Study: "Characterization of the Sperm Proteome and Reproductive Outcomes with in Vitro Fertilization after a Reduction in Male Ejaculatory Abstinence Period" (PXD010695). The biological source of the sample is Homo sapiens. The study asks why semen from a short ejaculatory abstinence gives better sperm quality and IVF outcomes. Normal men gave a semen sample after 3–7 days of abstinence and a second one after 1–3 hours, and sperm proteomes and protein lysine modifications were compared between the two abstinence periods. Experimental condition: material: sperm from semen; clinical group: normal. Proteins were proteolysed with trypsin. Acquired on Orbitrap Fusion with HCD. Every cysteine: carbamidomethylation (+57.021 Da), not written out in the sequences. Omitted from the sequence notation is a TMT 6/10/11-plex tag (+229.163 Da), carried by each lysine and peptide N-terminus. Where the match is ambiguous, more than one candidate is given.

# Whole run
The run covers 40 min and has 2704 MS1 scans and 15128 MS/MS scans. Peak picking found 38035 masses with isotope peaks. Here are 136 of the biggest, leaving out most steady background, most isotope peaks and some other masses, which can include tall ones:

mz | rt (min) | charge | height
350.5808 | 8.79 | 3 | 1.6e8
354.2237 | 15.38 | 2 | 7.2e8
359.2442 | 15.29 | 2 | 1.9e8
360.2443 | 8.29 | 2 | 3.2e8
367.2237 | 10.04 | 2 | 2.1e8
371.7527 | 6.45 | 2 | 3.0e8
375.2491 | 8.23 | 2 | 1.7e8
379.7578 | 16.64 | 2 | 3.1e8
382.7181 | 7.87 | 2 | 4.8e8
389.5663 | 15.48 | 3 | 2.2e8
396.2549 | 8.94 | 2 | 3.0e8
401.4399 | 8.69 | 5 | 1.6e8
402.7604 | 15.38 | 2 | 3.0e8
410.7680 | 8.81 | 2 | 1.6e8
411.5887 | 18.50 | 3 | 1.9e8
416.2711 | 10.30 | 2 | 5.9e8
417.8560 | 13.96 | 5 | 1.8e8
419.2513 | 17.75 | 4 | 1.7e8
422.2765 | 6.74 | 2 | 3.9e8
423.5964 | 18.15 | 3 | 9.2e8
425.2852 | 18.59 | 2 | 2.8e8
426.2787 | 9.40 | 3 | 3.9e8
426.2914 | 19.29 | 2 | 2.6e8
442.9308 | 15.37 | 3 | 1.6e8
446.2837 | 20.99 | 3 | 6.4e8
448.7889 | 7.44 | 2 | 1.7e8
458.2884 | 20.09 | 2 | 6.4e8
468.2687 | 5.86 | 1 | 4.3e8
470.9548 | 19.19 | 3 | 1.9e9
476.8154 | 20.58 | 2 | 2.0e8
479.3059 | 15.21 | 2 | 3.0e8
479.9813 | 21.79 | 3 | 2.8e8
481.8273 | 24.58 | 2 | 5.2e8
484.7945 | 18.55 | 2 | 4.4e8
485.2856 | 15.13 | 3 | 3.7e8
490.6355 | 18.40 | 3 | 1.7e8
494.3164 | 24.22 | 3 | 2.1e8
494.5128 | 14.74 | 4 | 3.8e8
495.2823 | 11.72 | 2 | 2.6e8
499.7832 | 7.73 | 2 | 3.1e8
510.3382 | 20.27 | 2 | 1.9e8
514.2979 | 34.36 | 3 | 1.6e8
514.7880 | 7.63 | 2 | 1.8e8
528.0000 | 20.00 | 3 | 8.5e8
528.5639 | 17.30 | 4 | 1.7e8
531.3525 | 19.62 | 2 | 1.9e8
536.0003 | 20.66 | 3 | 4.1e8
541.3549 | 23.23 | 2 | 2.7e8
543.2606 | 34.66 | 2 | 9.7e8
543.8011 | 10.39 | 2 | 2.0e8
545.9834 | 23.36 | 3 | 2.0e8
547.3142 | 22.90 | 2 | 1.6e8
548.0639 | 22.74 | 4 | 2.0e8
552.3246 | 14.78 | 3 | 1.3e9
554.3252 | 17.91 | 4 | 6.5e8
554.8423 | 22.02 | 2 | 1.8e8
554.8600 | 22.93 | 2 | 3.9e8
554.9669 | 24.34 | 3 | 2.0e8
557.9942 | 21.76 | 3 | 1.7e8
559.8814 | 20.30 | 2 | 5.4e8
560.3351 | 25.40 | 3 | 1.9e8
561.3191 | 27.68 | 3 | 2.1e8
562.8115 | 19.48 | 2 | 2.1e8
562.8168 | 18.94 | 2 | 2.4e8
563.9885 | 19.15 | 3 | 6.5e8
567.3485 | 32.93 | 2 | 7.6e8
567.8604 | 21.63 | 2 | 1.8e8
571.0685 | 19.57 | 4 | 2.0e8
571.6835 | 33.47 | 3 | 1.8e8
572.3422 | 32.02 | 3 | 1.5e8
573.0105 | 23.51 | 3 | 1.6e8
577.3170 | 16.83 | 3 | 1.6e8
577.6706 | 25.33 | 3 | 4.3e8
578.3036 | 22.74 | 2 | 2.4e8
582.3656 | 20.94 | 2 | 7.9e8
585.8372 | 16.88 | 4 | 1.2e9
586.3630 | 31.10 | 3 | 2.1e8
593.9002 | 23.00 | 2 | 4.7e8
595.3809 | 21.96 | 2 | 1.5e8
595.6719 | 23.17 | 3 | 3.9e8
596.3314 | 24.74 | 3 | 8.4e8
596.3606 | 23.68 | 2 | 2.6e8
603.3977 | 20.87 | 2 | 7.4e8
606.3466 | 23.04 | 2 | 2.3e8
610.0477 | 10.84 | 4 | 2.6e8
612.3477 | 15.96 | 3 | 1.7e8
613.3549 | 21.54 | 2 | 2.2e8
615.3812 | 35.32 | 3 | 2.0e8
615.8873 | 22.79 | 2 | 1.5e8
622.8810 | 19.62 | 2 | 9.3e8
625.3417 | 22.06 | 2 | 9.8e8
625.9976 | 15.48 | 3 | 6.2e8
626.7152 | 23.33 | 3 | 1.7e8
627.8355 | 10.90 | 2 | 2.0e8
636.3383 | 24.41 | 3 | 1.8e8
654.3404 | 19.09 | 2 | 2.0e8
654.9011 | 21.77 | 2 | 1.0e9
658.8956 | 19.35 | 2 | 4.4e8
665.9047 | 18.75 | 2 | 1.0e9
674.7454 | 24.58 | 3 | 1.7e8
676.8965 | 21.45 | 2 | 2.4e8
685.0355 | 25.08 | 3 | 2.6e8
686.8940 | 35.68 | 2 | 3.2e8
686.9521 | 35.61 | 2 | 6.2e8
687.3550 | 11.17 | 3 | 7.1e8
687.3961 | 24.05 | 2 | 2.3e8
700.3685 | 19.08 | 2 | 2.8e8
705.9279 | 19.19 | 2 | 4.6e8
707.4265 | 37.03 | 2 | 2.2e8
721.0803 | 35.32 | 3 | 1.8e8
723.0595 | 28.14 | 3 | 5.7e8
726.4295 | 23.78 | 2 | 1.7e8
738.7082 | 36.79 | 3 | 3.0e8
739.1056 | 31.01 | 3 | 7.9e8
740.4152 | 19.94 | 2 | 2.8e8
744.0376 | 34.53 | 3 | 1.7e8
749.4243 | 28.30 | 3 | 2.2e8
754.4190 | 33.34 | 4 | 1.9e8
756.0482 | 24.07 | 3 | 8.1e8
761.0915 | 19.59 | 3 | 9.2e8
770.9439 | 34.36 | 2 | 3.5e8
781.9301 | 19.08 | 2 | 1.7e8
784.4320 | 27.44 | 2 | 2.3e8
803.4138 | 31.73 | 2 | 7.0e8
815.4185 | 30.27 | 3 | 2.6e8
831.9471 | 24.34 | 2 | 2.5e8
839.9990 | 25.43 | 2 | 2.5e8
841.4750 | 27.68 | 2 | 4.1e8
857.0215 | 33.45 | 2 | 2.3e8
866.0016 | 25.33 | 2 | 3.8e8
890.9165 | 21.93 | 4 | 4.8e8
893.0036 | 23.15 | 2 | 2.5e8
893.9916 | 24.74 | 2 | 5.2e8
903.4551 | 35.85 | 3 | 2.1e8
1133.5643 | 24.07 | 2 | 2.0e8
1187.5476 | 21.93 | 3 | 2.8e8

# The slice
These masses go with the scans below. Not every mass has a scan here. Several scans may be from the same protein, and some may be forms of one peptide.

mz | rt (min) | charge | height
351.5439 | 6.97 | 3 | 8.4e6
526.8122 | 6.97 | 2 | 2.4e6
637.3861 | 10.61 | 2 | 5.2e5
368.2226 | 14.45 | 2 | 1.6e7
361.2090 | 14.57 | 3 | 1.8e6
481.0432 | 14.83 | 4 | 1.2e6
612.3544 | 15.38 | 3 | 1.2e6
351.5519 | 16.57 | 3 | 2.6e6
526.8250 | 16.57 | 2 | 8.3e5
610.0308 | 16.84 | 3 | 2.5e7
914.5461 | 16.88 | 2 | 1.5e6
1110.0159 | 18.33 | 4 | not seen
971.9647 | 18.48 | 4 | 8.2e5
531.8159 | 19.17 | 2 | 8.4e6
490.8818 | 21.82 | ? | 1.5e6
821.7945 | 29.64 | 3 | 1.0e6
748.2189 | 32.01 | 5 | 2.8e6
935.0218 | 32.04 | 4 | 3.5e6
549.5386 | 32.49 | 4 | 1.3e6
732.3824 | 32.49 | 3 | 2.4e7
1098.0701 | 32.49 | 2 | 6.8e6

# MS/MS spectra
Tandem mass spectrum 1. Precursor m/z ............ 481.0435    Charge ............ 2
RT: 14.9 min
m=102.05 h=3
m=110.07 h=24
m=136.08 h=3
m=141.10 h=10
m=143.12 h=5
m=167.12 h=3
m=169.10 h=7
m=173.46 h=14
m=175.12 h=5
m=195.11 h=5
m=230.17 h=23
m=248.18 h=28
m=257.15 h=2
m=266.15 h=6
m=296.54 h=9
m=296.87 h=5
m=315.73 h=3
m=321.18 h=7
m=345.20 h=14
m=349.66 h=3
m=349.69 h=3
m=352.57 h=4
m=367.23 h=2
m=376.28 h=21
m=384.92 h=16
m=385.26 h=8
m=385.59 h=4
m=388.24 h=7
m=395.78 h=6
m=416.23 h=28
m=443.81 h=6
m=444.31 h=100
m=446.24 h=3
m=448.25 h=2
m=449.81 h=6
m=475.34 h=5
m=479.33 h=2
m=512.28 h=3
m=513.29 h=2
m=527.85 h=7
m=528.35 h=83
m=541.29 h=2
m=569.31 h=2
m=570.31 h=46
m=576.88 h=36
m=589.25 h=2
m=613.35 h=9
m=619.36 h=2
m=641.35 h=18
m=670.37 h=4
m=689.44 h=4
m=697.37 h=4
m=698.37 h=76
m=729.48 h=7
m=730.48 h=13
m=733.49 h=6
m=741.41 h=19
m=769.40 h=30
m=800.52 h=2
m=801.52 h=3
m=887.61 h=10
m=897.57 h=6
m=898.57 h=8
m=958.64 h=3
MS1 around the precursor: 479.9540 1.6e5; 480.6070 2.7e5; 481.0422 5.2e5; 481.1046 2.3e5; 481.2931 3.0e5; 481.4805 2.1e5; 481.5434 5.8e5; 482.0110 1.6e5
First choice: no confident match

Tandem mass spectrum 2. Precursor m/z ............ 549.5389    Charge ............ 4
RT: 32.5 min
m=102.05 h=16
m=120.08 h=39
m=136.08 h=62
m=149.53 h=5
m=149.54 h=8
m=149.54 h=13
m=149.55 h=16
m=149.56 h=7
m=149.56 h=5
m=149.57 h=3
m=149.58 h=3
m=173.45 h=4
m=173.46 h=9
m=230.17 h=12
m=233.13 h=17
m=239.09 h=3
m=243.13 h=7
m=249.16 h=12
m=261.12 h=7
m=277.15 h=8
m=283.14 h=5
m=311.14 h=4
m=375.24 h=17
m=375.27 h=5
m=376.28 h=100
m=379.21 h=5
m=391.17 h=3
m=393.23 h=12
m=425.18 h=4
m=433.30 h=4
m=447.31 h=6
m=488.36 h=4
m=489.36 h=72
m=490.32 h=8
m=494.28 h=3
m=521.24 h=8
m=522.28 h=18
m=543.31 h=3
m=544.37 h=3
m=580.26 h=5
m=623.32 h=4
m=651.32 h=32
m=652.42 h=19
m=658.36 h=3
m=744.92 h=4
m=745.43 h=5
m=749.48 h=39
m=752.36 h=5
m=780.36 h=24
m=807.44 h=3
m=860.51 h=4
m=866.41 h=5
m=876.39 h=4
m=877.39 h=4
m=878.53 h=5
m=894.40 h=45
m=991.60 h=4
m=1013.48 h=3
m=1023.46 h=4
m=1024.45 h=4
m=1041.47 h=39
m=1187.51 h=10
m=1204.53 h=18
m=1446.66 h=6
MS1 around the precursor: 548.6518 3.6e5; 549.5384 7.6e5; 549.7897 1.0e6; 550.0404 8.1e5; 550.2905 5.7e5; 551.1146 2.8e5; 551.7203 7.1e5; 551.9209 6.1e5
First choice: YEEENFYLEPYLK (99%)
From: Cytochrome b-c1 complex subunit 7 (UQCRB, P14927)
Fragment assignments: immonium E = 102.05; immonium F = 120.08; immonium Y = 136.08; intact tag = 230.17; int PY-CO = 233.13; int LE = 243.13; int YL-CO = 249.16; int PY = 261.12; int YL = 277.15; int FY-CO = 283.14; int FY = 311.14; y_4++ = 375.24; y_1 = 376.28; b_1 = 393.23; int NFY = 425.18; y_2 = 489.36; a_2 = 494.28; b_2 = 522.28; a_3 = 623.32; b_3 = 651.32; y_3 = 652.42; y_4 = 749.48; a_4 = 752.36; b_4 = 780.36; y_5-H2O = 860.51; a_5 = 866.41; b_5-H2O = 876.39; b_5 = 894.40; y_6 = 991.60; a_6 = 1013.48; b_6-H2O = 1023.46; b_6-NH3 = 1024.45; b_6 = 1041.47; b_7-NH3 = 1187.51; b_7 = 1204.53; b_9 = 1446.66

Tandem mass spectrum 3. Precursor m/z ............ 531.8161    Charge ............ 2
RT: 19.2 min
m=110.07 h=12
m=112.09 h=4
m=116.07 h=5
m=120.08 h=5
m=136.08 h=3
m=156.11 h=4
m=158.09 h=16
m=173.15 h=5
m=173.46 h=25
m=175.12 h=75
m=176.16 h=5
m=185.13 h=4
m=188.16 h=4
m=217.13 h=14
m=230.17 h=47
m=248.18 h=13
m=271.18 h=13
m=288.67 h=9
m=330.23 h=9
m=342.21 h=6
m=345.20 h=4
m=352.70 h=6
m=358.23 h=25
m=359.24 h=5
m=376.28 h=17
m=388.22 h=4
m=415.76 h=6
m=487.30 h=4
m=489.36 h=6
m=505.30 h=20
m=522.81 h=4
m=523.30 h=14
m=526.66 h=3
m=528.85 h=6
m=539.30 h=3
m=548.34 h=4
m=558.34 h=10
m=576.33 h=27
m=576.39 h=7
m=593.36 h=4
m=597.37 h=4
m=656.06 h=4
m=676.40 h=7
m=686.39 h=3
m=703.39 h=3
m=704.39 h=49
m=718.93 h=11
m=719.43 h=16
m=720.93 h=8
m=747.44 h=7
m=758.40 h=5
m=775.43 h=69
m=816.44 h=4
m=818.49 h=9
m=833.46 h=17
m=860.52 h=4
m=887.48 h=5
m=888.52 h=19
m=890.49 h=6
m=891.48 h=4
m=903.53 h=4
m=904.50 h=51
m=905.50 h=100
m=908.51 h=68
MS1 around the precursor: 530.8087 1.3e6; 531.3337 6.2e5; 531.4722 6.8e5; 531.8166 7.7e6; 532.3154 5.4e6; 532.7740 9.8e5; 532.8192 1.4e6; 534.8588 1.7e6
First choice: QFAQALR (99%)
From: 6-phosphofructo-2-kinase/fructose-2,6-bisphosphatase 2 (PFKFB2, O60825)
Fragment assignments: immonium R-NH3 = 112.09; immonium F = 120.08; y_1-NH3 = 158.09; y_1 = 175.12; int AL = 185.13; intact tag = 230.17; y_2-NH3 = 271.18; a_1 = 330.23; y_3-NH3 = 342.21; b_1 = 358.23; y_3 = 359.24; y_4 = 487.30; b_2 = 505.30; parent-H2O++ = 522.81; parent-NH3++ = 523.30; a_3 = 548.34; y_5 = 558.34; b_3 = 576.33; a_4 = 676.40; b_4-H2O = 686.39; b_4 = 704.39; a_5 = 747.44; b_5-NH3 = 758.40; b_5 = 775.43; a_6 = 860.52; b_6 = 888.52

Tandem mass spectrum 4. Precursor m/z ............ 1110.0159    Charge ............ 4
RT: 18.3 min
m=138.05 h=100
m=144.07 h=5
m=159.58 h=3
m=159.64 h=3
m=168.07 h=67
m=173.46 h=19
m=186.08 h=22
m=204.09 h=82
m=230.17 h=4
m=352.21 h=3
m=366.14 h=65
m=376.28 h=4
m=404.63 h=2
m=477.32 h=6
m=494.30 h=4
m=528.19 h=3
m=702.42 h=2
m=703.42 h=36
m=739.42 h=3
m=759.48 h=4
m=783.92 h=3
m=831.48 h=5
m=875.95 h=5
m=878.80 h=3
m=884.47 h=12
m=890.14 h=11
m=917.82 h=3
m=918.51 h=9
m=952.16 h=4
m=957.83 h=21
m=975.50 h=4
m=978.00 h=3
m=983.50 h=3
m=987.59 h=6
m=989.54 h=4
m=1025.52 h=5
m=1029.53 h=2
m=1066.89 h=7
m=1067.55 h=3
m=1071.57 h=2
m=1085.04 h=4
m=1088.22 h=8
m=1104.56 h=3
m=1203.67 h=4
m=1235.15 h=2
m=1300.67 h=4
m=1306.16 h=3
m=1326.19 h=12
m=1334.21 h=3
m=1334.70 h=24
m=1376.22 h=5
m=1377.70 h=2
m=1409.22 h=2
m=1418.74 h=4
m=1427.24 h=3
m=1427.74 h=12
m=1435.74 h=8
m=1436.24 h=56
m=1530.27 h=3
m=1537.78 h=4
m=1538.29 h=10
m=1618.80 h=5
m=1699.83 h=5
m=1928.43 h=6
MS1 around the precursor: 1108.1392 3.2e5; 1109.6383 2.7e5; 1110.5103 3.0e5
First choice: GKDLDTDFTNN(HexNAc4Hex5Fuc1)ASQPETK (90%)
From: Carboxypeptidase D (CPD, O75976)
Fragment assignments: ox HexNAc fragment = 138.05; ox HexNAc fragment = 144.07; ox HexNAc-2H2O = 168.07; ox HexNAc-H2O = 186.08; ox HexNAc = 204.09; intact tag = 230.17; y_4++ = 352.21; ox HexHexNAc = 366.14; y_1 = 376.28; y_2 = 477.32; b_5++ = 494.30; ox Hex2HexNAc = 528.19; y_4 = 703.42; b_3 = 759.48; y_5 = 831.48; b_12++ = 875.95; Y0+++ = 890.14; y_6 = 918.51; Y1+++ = 957.83; b_14++ = 983.50; b_5 = 987.59; y_7 = 989.54; Y2+++ = 1025.52; b_7 = 1203.67; y_10-H2O = 1300.67; Y0++ = 1334.70; Y1++ = 1436.24; Y2++ = 1537.78; Y2++ iso1 = 1538.29; Y3++ = 1618.80; Y4++ = 1699.83

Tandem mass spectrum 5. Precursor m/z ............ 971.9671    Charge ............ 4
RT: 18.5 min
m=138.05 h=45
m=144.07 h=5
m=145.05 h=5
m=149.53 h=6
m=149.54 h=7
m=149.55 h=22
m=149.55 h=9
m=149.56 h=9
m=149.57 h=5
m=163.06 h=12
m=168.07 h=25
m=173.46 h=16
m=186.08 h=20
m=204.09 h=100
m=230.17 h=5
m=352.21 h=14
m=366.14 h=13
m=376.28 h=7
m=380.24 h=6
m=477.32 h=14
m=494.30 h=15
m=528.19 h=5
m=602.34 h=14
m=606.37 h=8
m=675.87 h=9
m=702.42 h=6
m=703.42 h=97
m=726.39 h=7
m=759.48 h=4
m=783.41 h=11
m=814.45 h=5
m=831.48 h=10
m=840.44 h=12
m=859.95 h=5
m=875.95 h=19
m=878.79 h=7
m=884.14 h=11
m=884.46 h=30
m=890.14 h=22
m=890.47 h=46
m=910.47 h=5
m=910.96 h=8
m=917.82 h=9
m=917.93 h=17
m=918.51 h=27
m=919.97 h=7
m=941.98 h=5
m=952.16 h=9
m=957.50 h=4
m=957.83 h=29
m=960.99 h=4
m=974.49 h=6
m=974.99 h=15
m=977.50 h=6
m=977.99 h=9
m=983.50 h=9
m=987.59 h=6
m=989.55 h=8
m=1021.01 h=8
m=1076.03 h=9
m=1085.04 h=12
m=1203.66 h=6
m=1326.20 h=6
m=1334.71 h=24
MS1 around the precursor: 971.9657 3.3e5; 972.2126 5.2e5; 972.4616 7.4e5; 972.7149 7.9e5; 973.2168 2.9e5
First choice: GKDLDTDFTNN(HexNAc2Hex5)ASQPETK (90%)
From: Carboxypeptidase D (CPD, O75976)
Fragment assignments: ox HexNAc fragment = 138.05; ox HexNAc fragment = 144.07; ox HexNAc-2H2O = 168.07; ox HexNAc-H2O = 186.08; ox HexNAc = 204.09; intact tag = 230.17; y_4++ = 352.21; ox HexHexNAc = 366.14; y_1 = 376.28; b_3++ = 380.24; y_2 = 477.32; b_5++ = 494.30; ox Hex2HexNAc = 528.19; b_7++ = 602.34; y_3 = 606.37; b_8++ = 675.87; y_4 = 703.42; b_9++ = 726.39; b_3 = 759.48; b_10++ = 783.41; y_5-NH3 = 814.45; y_5 = 831.48; b_11++ = 840.44; b_12++ = 875.95; Y0+++ = 890.14; Y0+++ iso1 = 890.47; b_13-H2O++ = 910.47; b_13-NH3++ = 910.96; y_6 = 918.51; Y1+++ = 957.83; b_14-NH3++ = 974.99; b_14++ = 983.50; b_5 = 987.59; y_7 = 989.55; b_7 = 1203.66; Y0++ = 1334.71

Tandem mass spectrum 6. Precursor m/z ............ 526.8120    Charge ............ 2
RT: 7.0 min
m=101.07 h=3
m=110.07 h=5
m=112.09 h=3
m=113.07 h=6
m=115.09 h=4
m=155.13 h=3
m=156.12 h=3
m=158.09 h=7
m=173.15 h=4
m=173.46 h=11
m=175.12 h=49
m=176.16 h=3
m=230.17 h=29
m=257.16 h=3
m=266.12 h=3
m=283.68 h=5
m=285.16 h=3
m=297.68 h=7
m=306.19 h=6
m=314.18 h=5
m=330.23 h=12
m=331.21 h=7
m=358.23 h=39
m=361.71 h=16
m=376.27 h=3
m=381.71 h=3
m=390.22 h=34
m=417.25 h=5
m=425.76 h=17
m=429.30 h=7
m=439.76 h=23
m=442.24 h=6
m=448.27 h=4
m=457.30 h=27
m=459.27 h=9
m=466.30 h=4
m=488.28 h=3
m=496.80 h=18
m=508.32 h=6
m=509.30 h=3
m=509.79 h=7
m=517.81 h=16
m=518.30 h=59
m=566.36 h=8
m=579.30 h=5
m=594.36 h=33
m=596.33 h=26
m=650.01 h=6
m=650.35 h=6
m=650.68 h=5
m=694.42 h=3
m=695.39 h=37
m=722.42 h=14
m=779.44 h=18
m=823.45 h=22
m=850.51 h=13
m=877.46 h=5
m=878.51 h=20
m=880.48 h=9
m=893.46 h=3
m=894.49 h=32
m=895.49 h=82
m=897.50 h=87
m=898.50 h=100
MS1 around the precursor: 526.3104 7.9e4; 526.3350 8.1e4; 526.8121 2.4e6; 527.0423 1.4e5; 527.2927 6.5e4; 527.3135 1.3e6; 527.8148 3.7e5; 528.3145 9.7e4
First choice: QVHQGVR (99%)
From: Carboxypeptidase D (CPD, O75976)
Fragment assignments: immonium Q = 101.07; immonium H = 110.07; immonium R-NH3 = 112.09; y_1-NH3 = 158.09; y_1 = 175.12; intact tag = 230.17; y_2-NH3 = 257.16; int HQ = 266.12; int QGV = 285.16; y_3-NH3 = 314.18; a_1 = 330.23; y_3 = 331.21; b_1 = 358.23; b_4++ = 361.71; b_5-NH3++ = 381.71; b_5++ = 390.22; a_2 = 429.30; b_6++ = 439.76; y_4-NH3 = 442.24; b_2 = 457.30; y_4 = 459.27; parent-H2O++ = 517.81; parent-NH3++ = 518.30; a_3 = 566.36; y_5-NH3 = 579.30; b_3 = 594.36; y_5 = 596.33; a_4 = 694.42; y_6 = 695.39; b_4 = 722.42; b_5 = 779.44; a_6 = 850.51; b_6 = 878.51

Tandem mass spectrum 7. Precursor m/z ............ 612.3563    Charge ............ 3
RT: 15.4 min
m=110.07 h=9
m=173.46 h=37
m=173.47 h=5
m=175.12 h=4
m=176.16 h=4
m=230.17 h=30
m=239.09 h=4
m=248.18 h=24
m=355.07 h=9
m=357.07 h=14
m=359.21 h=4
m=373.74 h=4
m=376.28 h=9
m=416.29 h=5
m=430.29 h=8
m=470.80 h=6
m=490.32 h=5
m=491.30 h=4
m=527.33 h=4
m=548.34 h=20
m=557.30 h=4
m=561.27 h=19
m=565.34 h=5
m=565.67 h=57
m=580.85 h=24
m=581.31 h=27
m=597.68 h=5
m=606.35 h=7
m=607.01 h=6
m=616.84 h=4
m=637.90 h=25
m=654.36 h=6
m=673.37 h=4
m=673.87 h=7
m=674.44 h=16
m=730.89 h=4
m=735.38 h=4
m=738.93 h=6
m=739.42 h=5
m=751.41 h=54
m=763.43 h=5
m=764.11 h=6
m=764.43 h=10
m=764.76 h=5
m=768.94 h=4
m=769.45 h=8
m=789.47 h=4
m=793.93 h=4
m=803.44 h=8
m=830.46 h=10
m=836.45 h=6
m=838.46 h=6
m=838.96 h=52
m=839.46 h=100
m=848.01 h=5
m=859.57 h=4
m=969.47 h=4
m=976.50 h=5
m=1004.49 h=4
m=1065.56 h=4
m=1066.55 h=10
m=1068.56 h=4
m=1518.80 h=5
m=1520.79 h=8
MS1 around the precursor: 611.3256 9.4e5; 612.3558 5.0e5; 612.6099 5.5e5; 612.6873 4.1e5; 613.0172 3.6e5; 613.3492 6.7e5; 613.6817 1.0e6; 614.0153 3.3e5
First choice: ESDQKDALNK (99%)
From: Formin-binding protein 1-like (FNBP1L, Q5T0N5)
Fragment assignments: intact tag = 230.17; b_1 = 359.21; y_1 = 376.28; y_2 = 490.32; b_3 = 561.27; b_6++ = 581.31; parent-H2O+++ = 606.35; b_7++ = 616.84; y_7++ = 637.90; b_8++ = 673.37; y_4 = 674.44; y_9++ = 738.93; y_5 = 789.47

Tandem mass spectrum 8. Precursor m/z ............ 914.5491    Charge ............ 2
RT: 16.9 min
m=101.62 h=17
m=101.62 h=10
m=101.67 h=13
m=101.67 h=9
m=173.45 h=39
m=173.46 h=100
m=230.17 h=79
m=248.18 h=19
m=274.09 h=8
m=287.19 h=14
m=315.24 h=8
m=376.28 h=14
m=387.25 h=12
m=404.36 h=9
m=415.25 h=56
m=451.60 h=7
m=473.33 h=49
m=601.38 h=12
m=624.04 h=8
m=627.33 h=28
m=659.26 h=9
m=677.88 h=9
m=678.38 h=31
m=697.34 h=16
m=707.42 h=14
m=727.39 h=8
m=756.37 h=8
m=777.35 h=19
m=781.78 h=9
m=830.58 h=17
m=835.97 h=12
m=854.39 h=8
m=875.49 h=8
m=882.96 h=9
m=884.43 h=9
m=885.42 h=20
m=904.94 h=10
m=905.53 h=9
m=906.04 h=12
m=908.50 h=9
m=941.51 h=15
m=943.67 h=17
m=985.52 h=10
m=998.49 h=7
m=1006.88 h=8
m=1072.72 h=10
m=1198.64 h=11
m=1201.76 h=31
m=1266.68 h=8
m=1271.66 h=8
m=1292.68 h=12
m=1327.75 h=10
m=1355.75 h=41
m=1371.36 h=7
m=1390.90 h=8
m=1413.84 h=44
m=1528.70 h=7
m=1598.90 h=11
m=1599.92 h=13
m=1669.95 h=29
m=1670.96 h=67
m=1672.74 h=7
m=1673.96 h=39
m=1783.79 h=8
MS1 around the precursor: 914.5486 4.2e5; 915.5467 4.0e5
First choice: GQPDEELKPK (90%)
From: Tyrosine--tRNA ligase, cytoplasmic (YARS1, P54577)
Fragment assignments: intact tag = 230.17; b_1 = 287.19; y_1 = 376.28; a_2 = 387.25; b_2 = 415.25; y_2 = 473.33; y_6++ = 601.38; b_4 = 627.33; b_8++ = 678.38; y_8++ = 707.42; b_5 = 756.37; y_3 = 830.58; b_6 = 885.42; parent-H2O++ = 905.53; parent-NH3++ = 906.04; int PDEELK = 941.51; y_4 = 943.67; b_7 = 998.49; y_5 = 1072.72; y_6 = 1201.76; b_8 = 1355.75; y_8 = 1413.84

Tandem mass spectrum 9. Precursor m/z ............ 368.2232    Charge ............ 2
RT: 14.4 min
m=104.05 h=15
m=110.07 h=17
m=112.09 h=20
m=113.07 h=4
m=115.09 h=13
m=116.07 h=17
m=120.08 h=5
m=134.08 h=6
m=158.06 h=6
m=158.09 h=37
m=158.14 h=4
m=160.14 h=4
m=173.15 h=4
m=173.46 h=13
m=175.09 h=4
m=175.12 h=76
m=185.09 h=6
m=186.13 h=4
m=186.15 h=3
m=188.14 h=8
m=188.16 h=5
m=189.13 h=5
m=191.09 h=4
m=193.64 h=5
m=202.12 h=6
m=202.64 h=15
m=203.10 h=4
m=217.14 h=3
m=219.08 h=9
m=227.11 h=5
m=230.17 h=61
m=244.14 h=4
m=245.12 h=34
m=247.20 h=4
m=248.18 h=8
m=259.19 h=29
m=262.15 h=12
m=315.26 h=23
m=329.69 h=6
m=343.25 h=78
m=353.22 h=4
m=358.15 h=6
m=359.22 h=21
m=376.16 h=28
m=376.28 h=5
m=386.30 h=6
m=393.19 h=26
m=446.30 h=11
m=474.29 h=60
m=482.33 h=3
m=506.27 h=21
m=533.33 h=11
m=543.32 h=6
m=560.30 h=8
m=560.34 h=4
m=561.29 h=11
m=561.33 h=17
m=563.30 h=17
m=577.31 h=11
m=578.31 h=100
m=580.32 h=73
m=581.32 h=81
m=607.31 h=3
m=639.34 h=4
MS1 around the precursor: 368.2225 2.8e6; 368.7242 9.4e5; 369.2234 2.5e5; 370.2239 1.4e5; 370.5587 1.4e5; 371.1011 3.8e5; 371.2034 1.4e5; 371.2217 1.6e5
First choice: none found

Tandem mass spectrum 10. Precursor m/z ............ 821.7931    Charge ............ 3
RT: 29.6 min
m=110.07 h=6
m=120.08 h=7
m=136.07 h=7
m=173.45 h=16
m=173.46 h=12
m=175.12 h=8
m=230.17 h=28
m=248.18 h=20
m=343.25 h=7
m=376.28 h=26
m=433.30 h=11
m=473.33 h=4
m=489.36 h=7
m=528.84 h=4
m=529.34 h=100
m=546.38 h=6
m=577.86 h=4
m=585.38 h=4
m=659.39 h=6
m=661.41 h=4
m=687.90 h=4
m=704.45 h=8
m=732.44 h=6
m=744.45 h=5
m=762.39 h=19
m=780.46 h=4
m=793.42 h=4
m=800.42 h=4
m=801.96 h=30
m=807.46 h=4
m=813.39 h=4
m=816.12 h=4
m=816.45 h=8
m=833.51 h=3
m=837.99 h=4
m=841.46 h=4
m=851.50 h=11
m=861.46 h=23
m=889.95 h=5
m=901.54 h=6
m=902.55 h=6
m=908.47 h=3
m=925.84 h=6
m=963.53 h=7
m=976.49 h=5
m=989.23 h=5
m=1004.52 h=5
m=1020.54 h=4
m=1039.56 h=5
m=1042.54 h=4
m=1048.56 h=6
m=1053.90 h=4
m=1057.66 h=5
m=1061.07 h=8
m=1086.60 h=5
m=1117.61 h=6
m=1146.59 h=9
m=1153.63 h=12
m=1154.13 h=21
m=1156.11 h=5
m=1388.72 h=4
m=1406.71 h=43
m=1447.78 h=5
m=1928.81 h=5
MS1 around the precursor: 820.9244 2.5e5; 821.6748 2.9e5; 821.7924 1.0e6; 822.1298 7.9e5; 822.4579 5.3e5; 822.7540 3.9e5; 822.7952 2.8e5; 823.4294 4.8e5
First choice: LLEKDPYGLDVPNTAFGR (99%)
From: cTAGE family member 2 (CTAGE1, Q96RT6)
Fragment assignments: immonium F = 120.08; immonium Y = 136.07; y_1 = 175.12; intact tag = 230.17; b_1 = 343.25; b_5++ = 529.34; b_6++ = 577.86; b_3 = 585.38; b_7++ = 659.39; b_8++ = 687.90; b_9++ = 744.45; y_7 = 762.39; b_10++ = 801.96; parent-NH3+++ = 816.12; parent-NH3+++ iso1 = 816.45; b_11++ = 851.50; y_8 = 861.46; y_9 = 976.49; y_16++ = 1004.52; b_5 = 1057.66; y_17++ = 1061.07; y_11 = 1146.59; y_13 = 1406.71

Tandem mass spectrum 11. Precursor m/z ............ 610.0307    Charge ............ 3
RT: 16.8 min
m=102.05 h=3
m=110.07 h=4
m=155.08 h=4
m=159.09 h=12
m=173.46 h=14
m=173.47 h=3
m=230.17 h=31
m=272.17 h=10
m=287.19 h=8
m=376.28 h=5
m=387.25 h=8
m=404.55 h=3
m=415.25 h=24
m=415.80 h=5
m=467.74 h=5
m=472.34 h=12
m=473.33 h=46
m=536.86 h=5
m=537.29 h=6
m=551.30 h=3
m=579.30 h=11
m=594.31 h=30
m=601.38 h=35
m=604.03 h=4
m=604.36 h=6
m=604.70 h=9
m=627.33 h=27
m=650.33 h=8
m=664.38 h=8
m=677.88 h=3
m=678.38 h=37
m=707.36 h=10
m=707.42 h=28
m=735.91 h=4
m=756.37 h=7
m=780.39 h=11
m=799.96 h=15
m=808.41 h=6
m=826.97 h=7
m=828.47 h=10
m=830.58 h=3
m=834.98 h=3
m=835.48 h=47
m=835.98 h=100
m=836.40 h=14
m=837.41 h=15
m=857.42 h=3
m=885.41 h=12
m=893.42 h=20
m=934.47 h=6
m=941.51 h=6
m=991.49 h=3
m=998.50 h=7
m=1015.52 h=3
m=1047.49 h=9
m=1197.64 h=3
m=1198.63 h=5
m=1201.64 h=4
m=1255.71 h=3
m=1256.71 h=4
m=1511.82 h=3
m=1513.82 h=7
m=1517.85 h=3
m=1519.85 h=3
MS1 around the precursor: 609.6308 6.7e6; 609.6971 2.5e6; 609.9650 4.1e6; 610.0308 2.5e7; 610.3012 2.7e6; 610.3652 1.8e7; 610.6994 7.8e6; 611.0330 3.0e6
The same neutral mass as scan 8, at another charge and at about the same time. Shared peaks include that scan's b_6, b_7, b_8++, y_1, y_2, y_3, y_6++ and y_8++.
First choice: GQPDEELKPK (99%)
From: Tyrosine--tRNA ligase, cytoplasmic (YARS1, P54577)
Fragment assignments: immonium E = 102.05; intact tag = 230.17; b_1 = 287.19; y_1 = 376.28; a_2 = 387.25; b_2 = 415.25; y_3++ = 415.80; y_4++ = 472.34; y_2 = 473.33; y_5++ = 536.86; y_6++ = 601.38; parent-H2O+++ = 604.03; parent-H2O+++ iso1 = 604.36; parent-H2O+++ iso2 = 604.70; b_4 = 627.33; b_8++ = 678.38; y_8++ = 707.42; b_5 = 756.37; y_3 = 830.58; a_6 = 857.42; b_6 = 885.41; int PDEELK = 941.51; b_7 = 998.50
Probable second peptide in the scan: YGEAGEGPGWGGAHPR, 3+, precursor 609.63. Ions: y_2 = 272.17; y_5 = 537.29; b_3 = 579.30; y_6 = 594.31; b_4 = 650.33; b_5 = 707.36; y_7 = 780.39; b_6 = 836.40; y_8 = 837.41; b_7 = 893.42; y_9 = 934.47; y_10 = 991.49; b_9 = 1047.49

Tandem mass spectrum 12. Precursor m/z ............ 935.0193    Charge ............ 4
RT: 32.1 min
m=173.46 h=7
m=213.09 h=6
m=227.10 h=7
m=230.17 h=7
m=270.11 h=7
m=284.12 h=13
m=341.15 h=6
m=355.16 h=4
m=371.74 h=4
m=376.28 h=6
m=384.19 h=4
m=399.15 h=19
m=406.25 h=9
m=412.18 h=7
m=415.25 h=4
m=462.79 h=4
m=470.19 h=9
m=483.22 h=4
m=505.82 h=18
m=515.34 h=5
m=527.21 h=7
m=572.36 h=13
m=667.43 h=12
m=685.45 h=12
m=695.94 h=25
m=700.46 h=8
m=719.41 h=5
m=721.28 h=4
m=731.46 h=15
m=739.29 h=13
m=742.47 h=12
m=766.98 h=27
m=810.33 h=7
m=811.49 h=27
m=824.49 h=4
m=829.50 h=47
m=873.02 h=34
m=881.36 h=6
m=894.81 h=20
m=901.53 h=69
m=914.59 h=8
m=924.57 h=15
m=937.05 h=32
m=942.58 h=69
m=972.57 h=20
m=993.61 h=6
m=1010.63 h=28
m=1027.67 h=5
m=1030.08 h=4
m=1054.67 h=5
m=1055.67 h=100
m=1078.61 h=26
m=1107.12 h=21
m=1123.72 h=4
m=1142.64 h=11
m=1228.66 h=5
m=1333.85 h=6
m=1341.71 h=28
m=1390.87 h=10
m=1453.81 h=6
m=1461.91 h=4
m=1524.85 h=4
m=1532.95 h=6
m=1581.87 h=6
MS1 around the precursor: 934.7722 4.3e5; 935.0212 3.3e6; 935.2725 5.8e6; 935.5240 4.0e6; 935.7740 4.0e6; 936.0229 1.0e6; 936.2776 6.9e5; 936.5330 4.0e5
First choice: LTAGLGSLIPEGDAGPDAAGPDAAGPLLPGRPQVK (99%)
From: Carboxypeptidase D (CPD, O75976)
Fragment assignments: int PD = 213.09; int PE = 227.10; intact tag = 230.17; int GPD = 270.11; int PEG = 284.12; int DAGP = 341.15; int PDAA = 355.16; y_1 = 376.28; int PEGD = 399.15; int PDAAG = 412.18; int PEGDA = 470.19; y_7++ = 505.82; b_3 = 515.34; int PEGDAG = 527.21; b_4 = 572.36; y_10++ = 667.43; b_5 = 685.45; y_11++ = 695.94; y_4 = 700.46; y_20+++ = 719.41; y_12++ = 731.46; b_6 = 742.47; y_13++ = 766.98; b_7-H2O = 811.49; y_14++ = 824.49; b_7 = 829.50; y_15++ = 873.02; y_26+++ = 894.81; y_16++ = 901.53; a_8 = 914.59; b_8-H2O = 924.57; y_17++ = 937.05; b_8 = 942.58; y_18++ = 972.57; y_7-NH3 = 993.61; y_7 = 1010.63; a_9 = 1027.67; y_19++ = 1030.08; b_9 = 1055.67; y_20++ = 1078.61; y_21++ = 1107.12; y_8 = 1123.72; y_22++ = 1142.64; y_24++ = 1228.66; y_10 = 1333.85; y_26++ = 1341.71; y_11 = 1390.87; b_13 = 1453.81; y_12 = 1461.91; b_14 = 1524.85; y_13 = 1532.95; b_15 = 1581.87

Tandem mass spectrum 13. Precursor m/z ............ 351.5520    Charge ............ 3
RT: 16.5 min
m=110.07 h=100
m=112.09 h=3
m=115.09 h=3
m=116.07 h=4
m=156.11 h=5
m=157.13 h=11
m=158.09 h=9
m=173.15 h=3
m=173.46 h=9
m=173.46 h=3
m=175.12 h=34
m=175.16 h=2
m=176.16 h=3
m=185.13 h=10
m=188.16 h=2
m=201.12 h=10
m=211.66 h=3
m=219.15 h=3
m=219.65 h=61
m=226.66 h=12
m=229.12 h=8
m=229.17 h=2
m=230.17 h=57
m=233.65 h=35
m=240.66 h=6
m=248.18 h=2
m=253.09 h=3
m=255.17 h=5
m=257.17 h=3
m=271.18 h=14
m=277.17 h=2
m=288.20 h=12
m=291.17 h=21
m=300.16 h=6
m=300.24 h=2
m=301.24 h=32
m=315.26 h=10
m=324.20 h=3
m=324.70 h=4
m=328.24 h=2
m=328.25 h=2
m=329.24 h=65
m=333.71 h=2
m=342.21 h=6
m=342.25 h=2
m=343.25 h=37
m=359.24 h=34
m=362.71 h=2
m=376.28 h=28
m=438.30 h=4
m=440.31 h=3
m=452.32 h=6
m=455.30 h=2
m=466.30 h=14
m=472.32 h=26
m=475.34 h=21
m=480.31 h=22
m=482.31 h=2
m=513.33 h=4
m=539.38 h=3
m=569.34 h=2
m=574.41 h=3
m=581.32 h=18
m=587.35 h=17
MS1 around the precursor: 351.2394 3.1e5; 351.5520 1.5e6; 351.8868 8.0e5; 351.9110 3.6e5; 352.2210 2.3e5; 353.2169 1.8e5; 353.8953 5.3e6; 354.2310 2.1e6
First choice: VHDLALR (99%)
From: Putative RNA-binding protein Luc7-like 2 (LUC7L2, Q9Y383)
Fragment assignments: immonium H = 110.07; immonium R-NH3 = 112.09; int LA-CO = 157.13; y_1-NH3 = 158.09; y_1 = 175.12; int LA = 185.13; int DL-CO = 201.12; int DL = 229.12; intact tag = 230.17; b_2++ = 233.65; int HD = 253.09; y_2-NH3 = 271.18; y_2 = 288.20; b_3++ = 291.17; int DLA = 300.16; a_1 = 301.24; b_1 = 329.24; y_3-NH3 = 342.21; y_3 = 359.24; y_6++ = 362.71; a_2 = 438.30; y_4-NH3 = 455.30; b_2 = 466.30; y_4 = 472.32; y_5-H2O = 569.34; b_3 = 581.32; y_5 = 587.35

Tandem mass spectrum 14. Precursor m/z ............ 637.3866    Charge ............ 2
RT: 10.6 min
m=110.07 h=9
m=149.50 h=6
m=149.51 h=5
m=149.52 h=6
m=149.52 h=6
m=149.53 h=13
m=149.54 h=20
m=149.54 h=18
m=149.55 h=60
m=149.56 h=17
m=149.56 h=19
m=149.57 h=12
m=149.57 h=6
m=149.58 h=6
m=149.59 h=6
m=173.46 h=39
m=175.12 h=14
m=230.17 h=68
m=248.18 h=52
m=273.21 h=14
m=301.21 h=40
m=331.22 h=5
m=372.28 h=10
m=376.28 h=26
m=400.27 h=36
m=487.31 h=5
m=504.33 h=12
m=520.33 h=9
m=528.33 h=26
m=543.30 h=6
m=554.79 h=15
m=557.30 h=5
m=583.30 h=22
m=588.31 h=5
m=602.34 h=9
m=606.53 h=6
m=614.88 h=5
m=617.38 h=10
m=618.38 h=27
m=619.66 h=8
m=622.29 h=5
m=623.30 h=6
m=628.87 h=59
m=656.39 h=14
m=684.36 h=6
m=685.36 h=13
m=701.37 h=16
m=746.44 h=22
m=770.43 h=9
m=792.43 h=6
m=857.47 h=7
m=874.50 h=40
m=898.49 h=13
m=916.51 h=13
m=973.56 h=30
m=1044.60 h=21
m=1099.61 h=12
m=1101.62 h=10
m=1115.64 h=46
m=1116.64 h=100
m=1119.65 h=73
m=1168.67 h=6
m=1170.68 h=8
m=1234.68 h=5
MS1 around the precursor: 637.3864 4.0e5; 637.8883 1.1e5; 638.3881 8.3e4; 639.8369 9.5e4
First choice: AVQQNQK (99%)
From: Protein SPATA31F1 (SPATA31F1, Q6ZU69)
Fragment assignments: intact tag = 230.17; a_1 = 273.21; b_1 = 301.21; a_2 = 372.28; y_1 = 376.28; b_2 = 400.27; y_2-NH3 = 487.31; y_2 = 504.33; b_3 = 528.33; y_3 = 618.38; parent-NH3++ = 628.87; b_4 = 656.39; y_4 = 746.44; b_5 = 770.43; y_5-NH3 = 857.47; y_5 = 874.50; b_6 = 898.49; y_6 = 973.56

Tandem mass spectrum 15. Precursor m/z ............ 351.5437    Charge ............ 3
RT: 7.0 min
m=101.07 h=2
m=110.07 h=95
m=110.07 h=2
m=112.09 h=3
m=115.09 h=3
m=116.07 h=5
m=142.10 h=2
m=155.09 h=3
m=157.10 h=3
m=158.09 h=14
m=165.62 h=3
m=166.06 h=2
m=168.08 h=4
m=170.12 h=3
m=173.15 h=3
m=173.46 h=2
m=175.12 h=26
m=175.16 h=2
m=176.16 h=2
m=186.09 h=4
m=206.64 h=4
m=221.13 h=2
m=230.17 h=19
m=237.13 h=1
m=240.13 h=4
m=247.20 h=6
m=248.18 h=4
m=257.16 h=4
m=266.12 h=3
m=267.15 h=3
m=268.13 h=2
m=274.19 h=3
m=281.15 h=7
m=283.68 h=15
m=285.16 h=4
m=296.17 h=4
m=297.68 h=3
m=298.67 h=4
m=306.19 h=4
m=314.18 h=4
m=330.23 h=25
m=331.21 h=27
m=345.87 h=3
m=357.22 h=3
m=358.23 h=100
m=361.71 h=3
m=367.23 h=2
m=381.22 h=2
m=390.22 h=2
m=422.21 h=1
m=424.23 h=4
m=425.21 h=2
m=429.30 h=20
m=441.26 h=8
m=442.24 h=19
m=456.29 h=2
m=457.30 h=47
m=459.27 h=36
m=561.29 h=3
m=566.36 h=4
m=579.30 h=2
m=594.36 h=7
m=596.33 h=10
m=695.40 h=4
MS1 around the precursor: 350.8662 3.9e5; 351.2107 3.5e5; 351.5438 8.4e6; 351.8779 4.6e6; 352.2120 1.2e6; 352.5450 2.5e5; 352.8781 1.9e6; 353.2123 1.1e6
The same neutral mass as scan 6, at another charge and at about the same time. Recurring here: that scan's b_3, b_4++, b_5++, y_1, y_3, y_4, y_5 and y_6.
First choice: QVHQGVR (99%)
From: Carboxypeptidase D (CPD, O75976)
Fragment assignments: immonium Q = 101.07; immonium H = 110.07; immonium R-NH3 = 112.09; int GV = 157.10; y_1-NH3 = 158.09; y_1 = 175.12; int QG = 186.09; intact tag = 230.17; int VH = 237.13; y_2-NH3 = 257.16; int HQ = 266.12; y_2 = 274.19; int QGV = 285.16; b_3++ = 297.68; y_5++ = 298.67; y_3-NH3 = 314.18; a_1 = 330.23; y_3 = 331.21; parent-NH3+++ = 345.87; b_1 = 358.23; b_4++ = 361.71; b_5++ = 390.22; int VHQG = 422.21; a_2 = 429.30; y_4-H2O = 441.26; y_4-NH3 = 442.24; b_2 = 457.30; y_4 = 459.27; a_3 = 566.36; y_5-NH3 = 579.30; b_3 = 594.36; y_5 = 596.33; y_6 = 695.40

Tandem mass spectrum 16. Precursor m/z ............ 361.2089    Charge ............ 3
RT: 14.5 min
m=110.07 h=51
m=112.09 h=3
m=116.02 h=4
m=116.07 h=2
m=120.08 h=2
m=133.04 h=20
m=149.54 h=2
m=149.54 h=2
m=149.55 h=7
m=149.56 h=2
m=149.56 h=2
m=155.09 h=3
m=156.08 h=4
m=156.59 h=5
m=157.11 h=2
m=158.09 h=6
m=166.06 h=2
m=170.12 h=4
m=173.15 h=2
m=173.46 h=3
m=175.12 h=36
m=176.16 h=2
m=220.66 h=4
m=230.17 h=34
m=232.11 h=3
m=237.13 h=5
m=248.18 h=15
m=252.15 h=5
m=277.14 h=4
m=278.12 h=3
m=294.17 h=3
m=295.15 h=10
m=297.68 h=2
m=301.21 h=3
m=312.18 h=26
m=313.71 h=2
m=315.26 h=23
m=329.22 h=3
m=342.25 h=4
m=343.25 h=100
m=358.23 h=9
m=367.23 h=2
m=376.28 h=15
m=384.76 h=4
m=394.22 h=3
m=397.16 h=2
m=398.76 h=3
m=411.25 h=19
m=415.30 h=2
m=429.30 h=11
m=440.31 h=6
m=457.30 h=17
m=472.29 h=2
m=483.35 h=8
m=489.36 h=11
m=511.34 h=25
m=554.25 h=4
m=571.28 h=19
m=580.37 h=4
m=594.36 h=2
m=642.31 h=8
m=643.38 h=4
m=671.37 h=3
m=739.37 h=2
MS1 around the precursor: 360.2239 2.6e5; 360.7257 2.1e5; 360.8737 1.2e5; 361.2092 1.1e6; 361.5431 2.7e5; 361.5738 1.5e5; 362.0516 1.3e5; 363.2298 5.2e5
First choice: IPACVHR (99%)
From: Protein SPATA31F1 (SPATA31F1, Q6ZU69) (or a close relative)
Fragment assignments: immonium H = 110.07; immonium R-NH3 = 112.09; immonium C(cam) = 133.04; y_2++ = 156.59; y_1-H2O = 157.11; y_1-NH3 = 158.09; y_1 = 175.12; intact tag = 230.17; int VH = 237.13; y_2-H2O = 294.17; y_2-NH3 = 295.15; y_2 = 312.18; a_1 = 315.26; b_1 = 343.25; y_3-NH3 = 394.22; int CVH = 397.16; y_3 = 411.25; b_2 = 440.31; a_3 = 483.35; b_3 = 511.34; y_4-NH3 = 554.25; y_4 = 571.28; y_5 = 642.31; a_4 = 643.38; b_4 = 671.37; y_6 = 739.37

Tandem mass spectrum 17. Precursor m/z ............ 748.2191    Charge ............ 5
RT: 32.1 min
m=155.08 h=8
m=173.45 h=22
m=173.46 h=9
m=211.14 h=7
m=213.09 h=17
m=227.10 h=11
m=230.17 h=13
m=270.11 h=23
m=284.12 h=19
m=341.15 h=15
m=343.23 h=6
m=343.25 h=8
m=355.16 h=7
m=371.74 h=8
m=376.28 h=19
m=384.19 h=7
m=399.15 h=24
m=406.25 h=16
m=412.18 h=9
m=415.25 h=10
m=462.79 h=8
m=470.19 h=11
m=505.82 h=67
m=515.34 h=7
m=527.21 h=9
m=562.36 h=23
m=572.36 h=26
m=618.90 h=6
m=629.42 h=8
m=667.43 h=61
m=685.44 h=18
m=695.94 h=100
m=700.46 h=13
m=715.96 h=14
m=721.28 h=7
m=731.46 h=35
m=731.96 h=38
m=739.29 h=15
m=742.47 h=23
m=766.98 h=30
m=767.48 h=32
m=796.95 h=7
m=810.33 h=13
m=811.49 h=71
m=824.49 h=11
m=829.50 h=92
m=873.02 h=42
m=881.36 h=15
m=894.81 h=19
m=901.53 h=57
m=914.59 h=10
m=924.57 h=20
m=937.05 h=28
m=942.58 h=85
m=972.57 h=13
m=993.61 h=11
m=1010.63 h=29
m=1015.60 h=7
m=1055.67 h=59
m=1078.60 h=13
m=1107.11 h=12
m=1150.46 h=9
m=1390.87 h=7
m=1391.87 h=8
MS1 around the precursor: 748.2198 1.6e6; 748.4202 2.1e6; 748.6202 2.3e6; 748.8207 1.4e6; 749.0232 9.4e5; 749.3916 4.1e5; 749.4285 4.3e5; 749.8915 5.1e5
The same neutral mass as scan 12, at another charge and at about the same time. Recurring here: that scan's y_14++, y_15++, y_16++, y_17++, y_18++, y_20++, y_21++ and y_26+++.
First choice: LTAGLGSLIPEGDAGPDAAGPDAAGPLLPGRPQVK (99%)
From: Carboxypeptidase D (CPD, O75976)
Fragment assignments: int GP = 155.08; int IP = 211.14; int PD = 213.09; int PE = 227.10; intact tag = 230.17; int GPD = 270.11; int PEG = 284.12; int DAGP = 341.15; b_1 = 343.25; int PDAA = 355.16; y_1 = 376.28; int PEGD = 399.15; int PDAAG = 412.18; int PEGDA = 470.19; y_7++ = 505.82; b_3 = 515.34; int PEGDAG = 527.21; y_8++ = 562.36; b_4 = 572.36; y_9++ = 618.90; y_10++ = 667.43; b_5 = 685.44; y_11++ = 695.94; y_4 = 700.46; y_12++ = 731.46; y_12++ iso1 = 731.96; b_6 = 742.47; y_13++ = 766.98; y_13++ iso1 = 767.48; b_7-H2O = 811.49; y_14++ = 824.49; b_7 = 829.50; y_15++ = 873.02; y_26+++ = 894.81; y_16++ = 901.53; a_8 = 914.59; b_8-H2O = 924.57; y_17++ = 937.05; b_8 = 942.58; y_18++ = 972.57; y_7-NH3 = 993.61; y_7 = 1010.63; b_9 = 1055.67; y_20++ = 1078.60; y_21++ = 1107.11; y_11 = 1390.87; y_11 iso1 = 1391.87

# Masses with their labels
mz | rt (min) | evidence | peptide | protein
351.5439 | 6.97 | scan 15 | QVHQGVR | CPD
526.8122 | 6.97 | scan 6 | QVHQGVR | CPD
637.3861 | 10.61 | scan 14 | AVQQNQK | SPATA31F1
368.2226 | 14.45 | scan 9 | unknown | -
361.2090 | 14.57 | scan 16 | IPACVHR | SPATA31F1 (or a close relative)
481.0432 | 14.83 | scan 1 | unknown | -
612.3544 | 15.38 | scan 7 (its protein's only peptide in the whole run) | ESDQKDALNK | FNBP1L (rests on one peptide)
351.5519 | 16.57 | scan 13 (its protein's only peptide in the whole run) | VHDLALR | LUC7L2 (rests on one peptide)
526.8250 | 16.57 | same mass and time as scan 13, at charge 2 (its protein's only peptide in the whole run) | VHDLALR | LUC7L2 (rests on one peptide)
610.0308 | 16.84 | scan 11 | GQPDEELKPK | YARS1
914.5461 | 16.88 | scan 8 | GQPDEELKPK | YARS1
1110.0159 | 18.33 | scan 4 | GKDLDTDFTNN(HexNAc4Hex5Fuc1)ASQPETK | CPD
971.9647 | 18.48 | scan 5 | GKDLDTDFTNN(HexNAc2Hex5)ASQPETK | CPD
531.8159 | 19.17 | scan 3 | QFAQALR | PFKFB2
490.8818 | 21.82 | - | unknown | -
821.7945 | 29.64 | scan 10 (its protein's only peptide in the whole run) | LLEKDPYGLDVPNTAFGR | CTAGE1 (rests on one peptide)
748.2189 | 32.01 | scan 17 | LTAGLGSLIPEGDAGPDAAGPDAAGPLLPGRPQVK | CPD
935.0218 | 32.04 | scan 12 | LTAGLGSLIPEGDAGPDAAGPDAAGPLLPGRPQVK | CPD
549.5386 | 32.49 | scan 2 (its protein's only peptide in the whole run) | YEEENFYLEPYLK | UQCRB (rests on one peptide)
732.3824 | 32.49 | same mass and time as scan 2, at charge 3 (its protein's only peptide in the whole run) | YEEENFYLEPYLK | UQCRB (rests on one peptide)
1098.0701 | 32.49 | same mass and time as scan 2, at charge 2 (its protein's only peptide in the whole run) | YEEENFYLEPYLK | UQCRB (rests on one peptide)

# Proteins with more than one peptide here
- Scans 4, 5, 6, 12, 15 and 17: 3 peptides of Carboxypeptidase D (CPD, O75976). These scans cover residues 99-133, 791-797 and 1060-1077 of its 1380 residues.
- Scans 14 and 16: 2 peptides of Protein SPATA31F1 (SPATA31F1, Q6ZU69). These scans cover residues 692-698 and 971-977 of its 1335 residues. 1 of the peptides could also come from a close relative.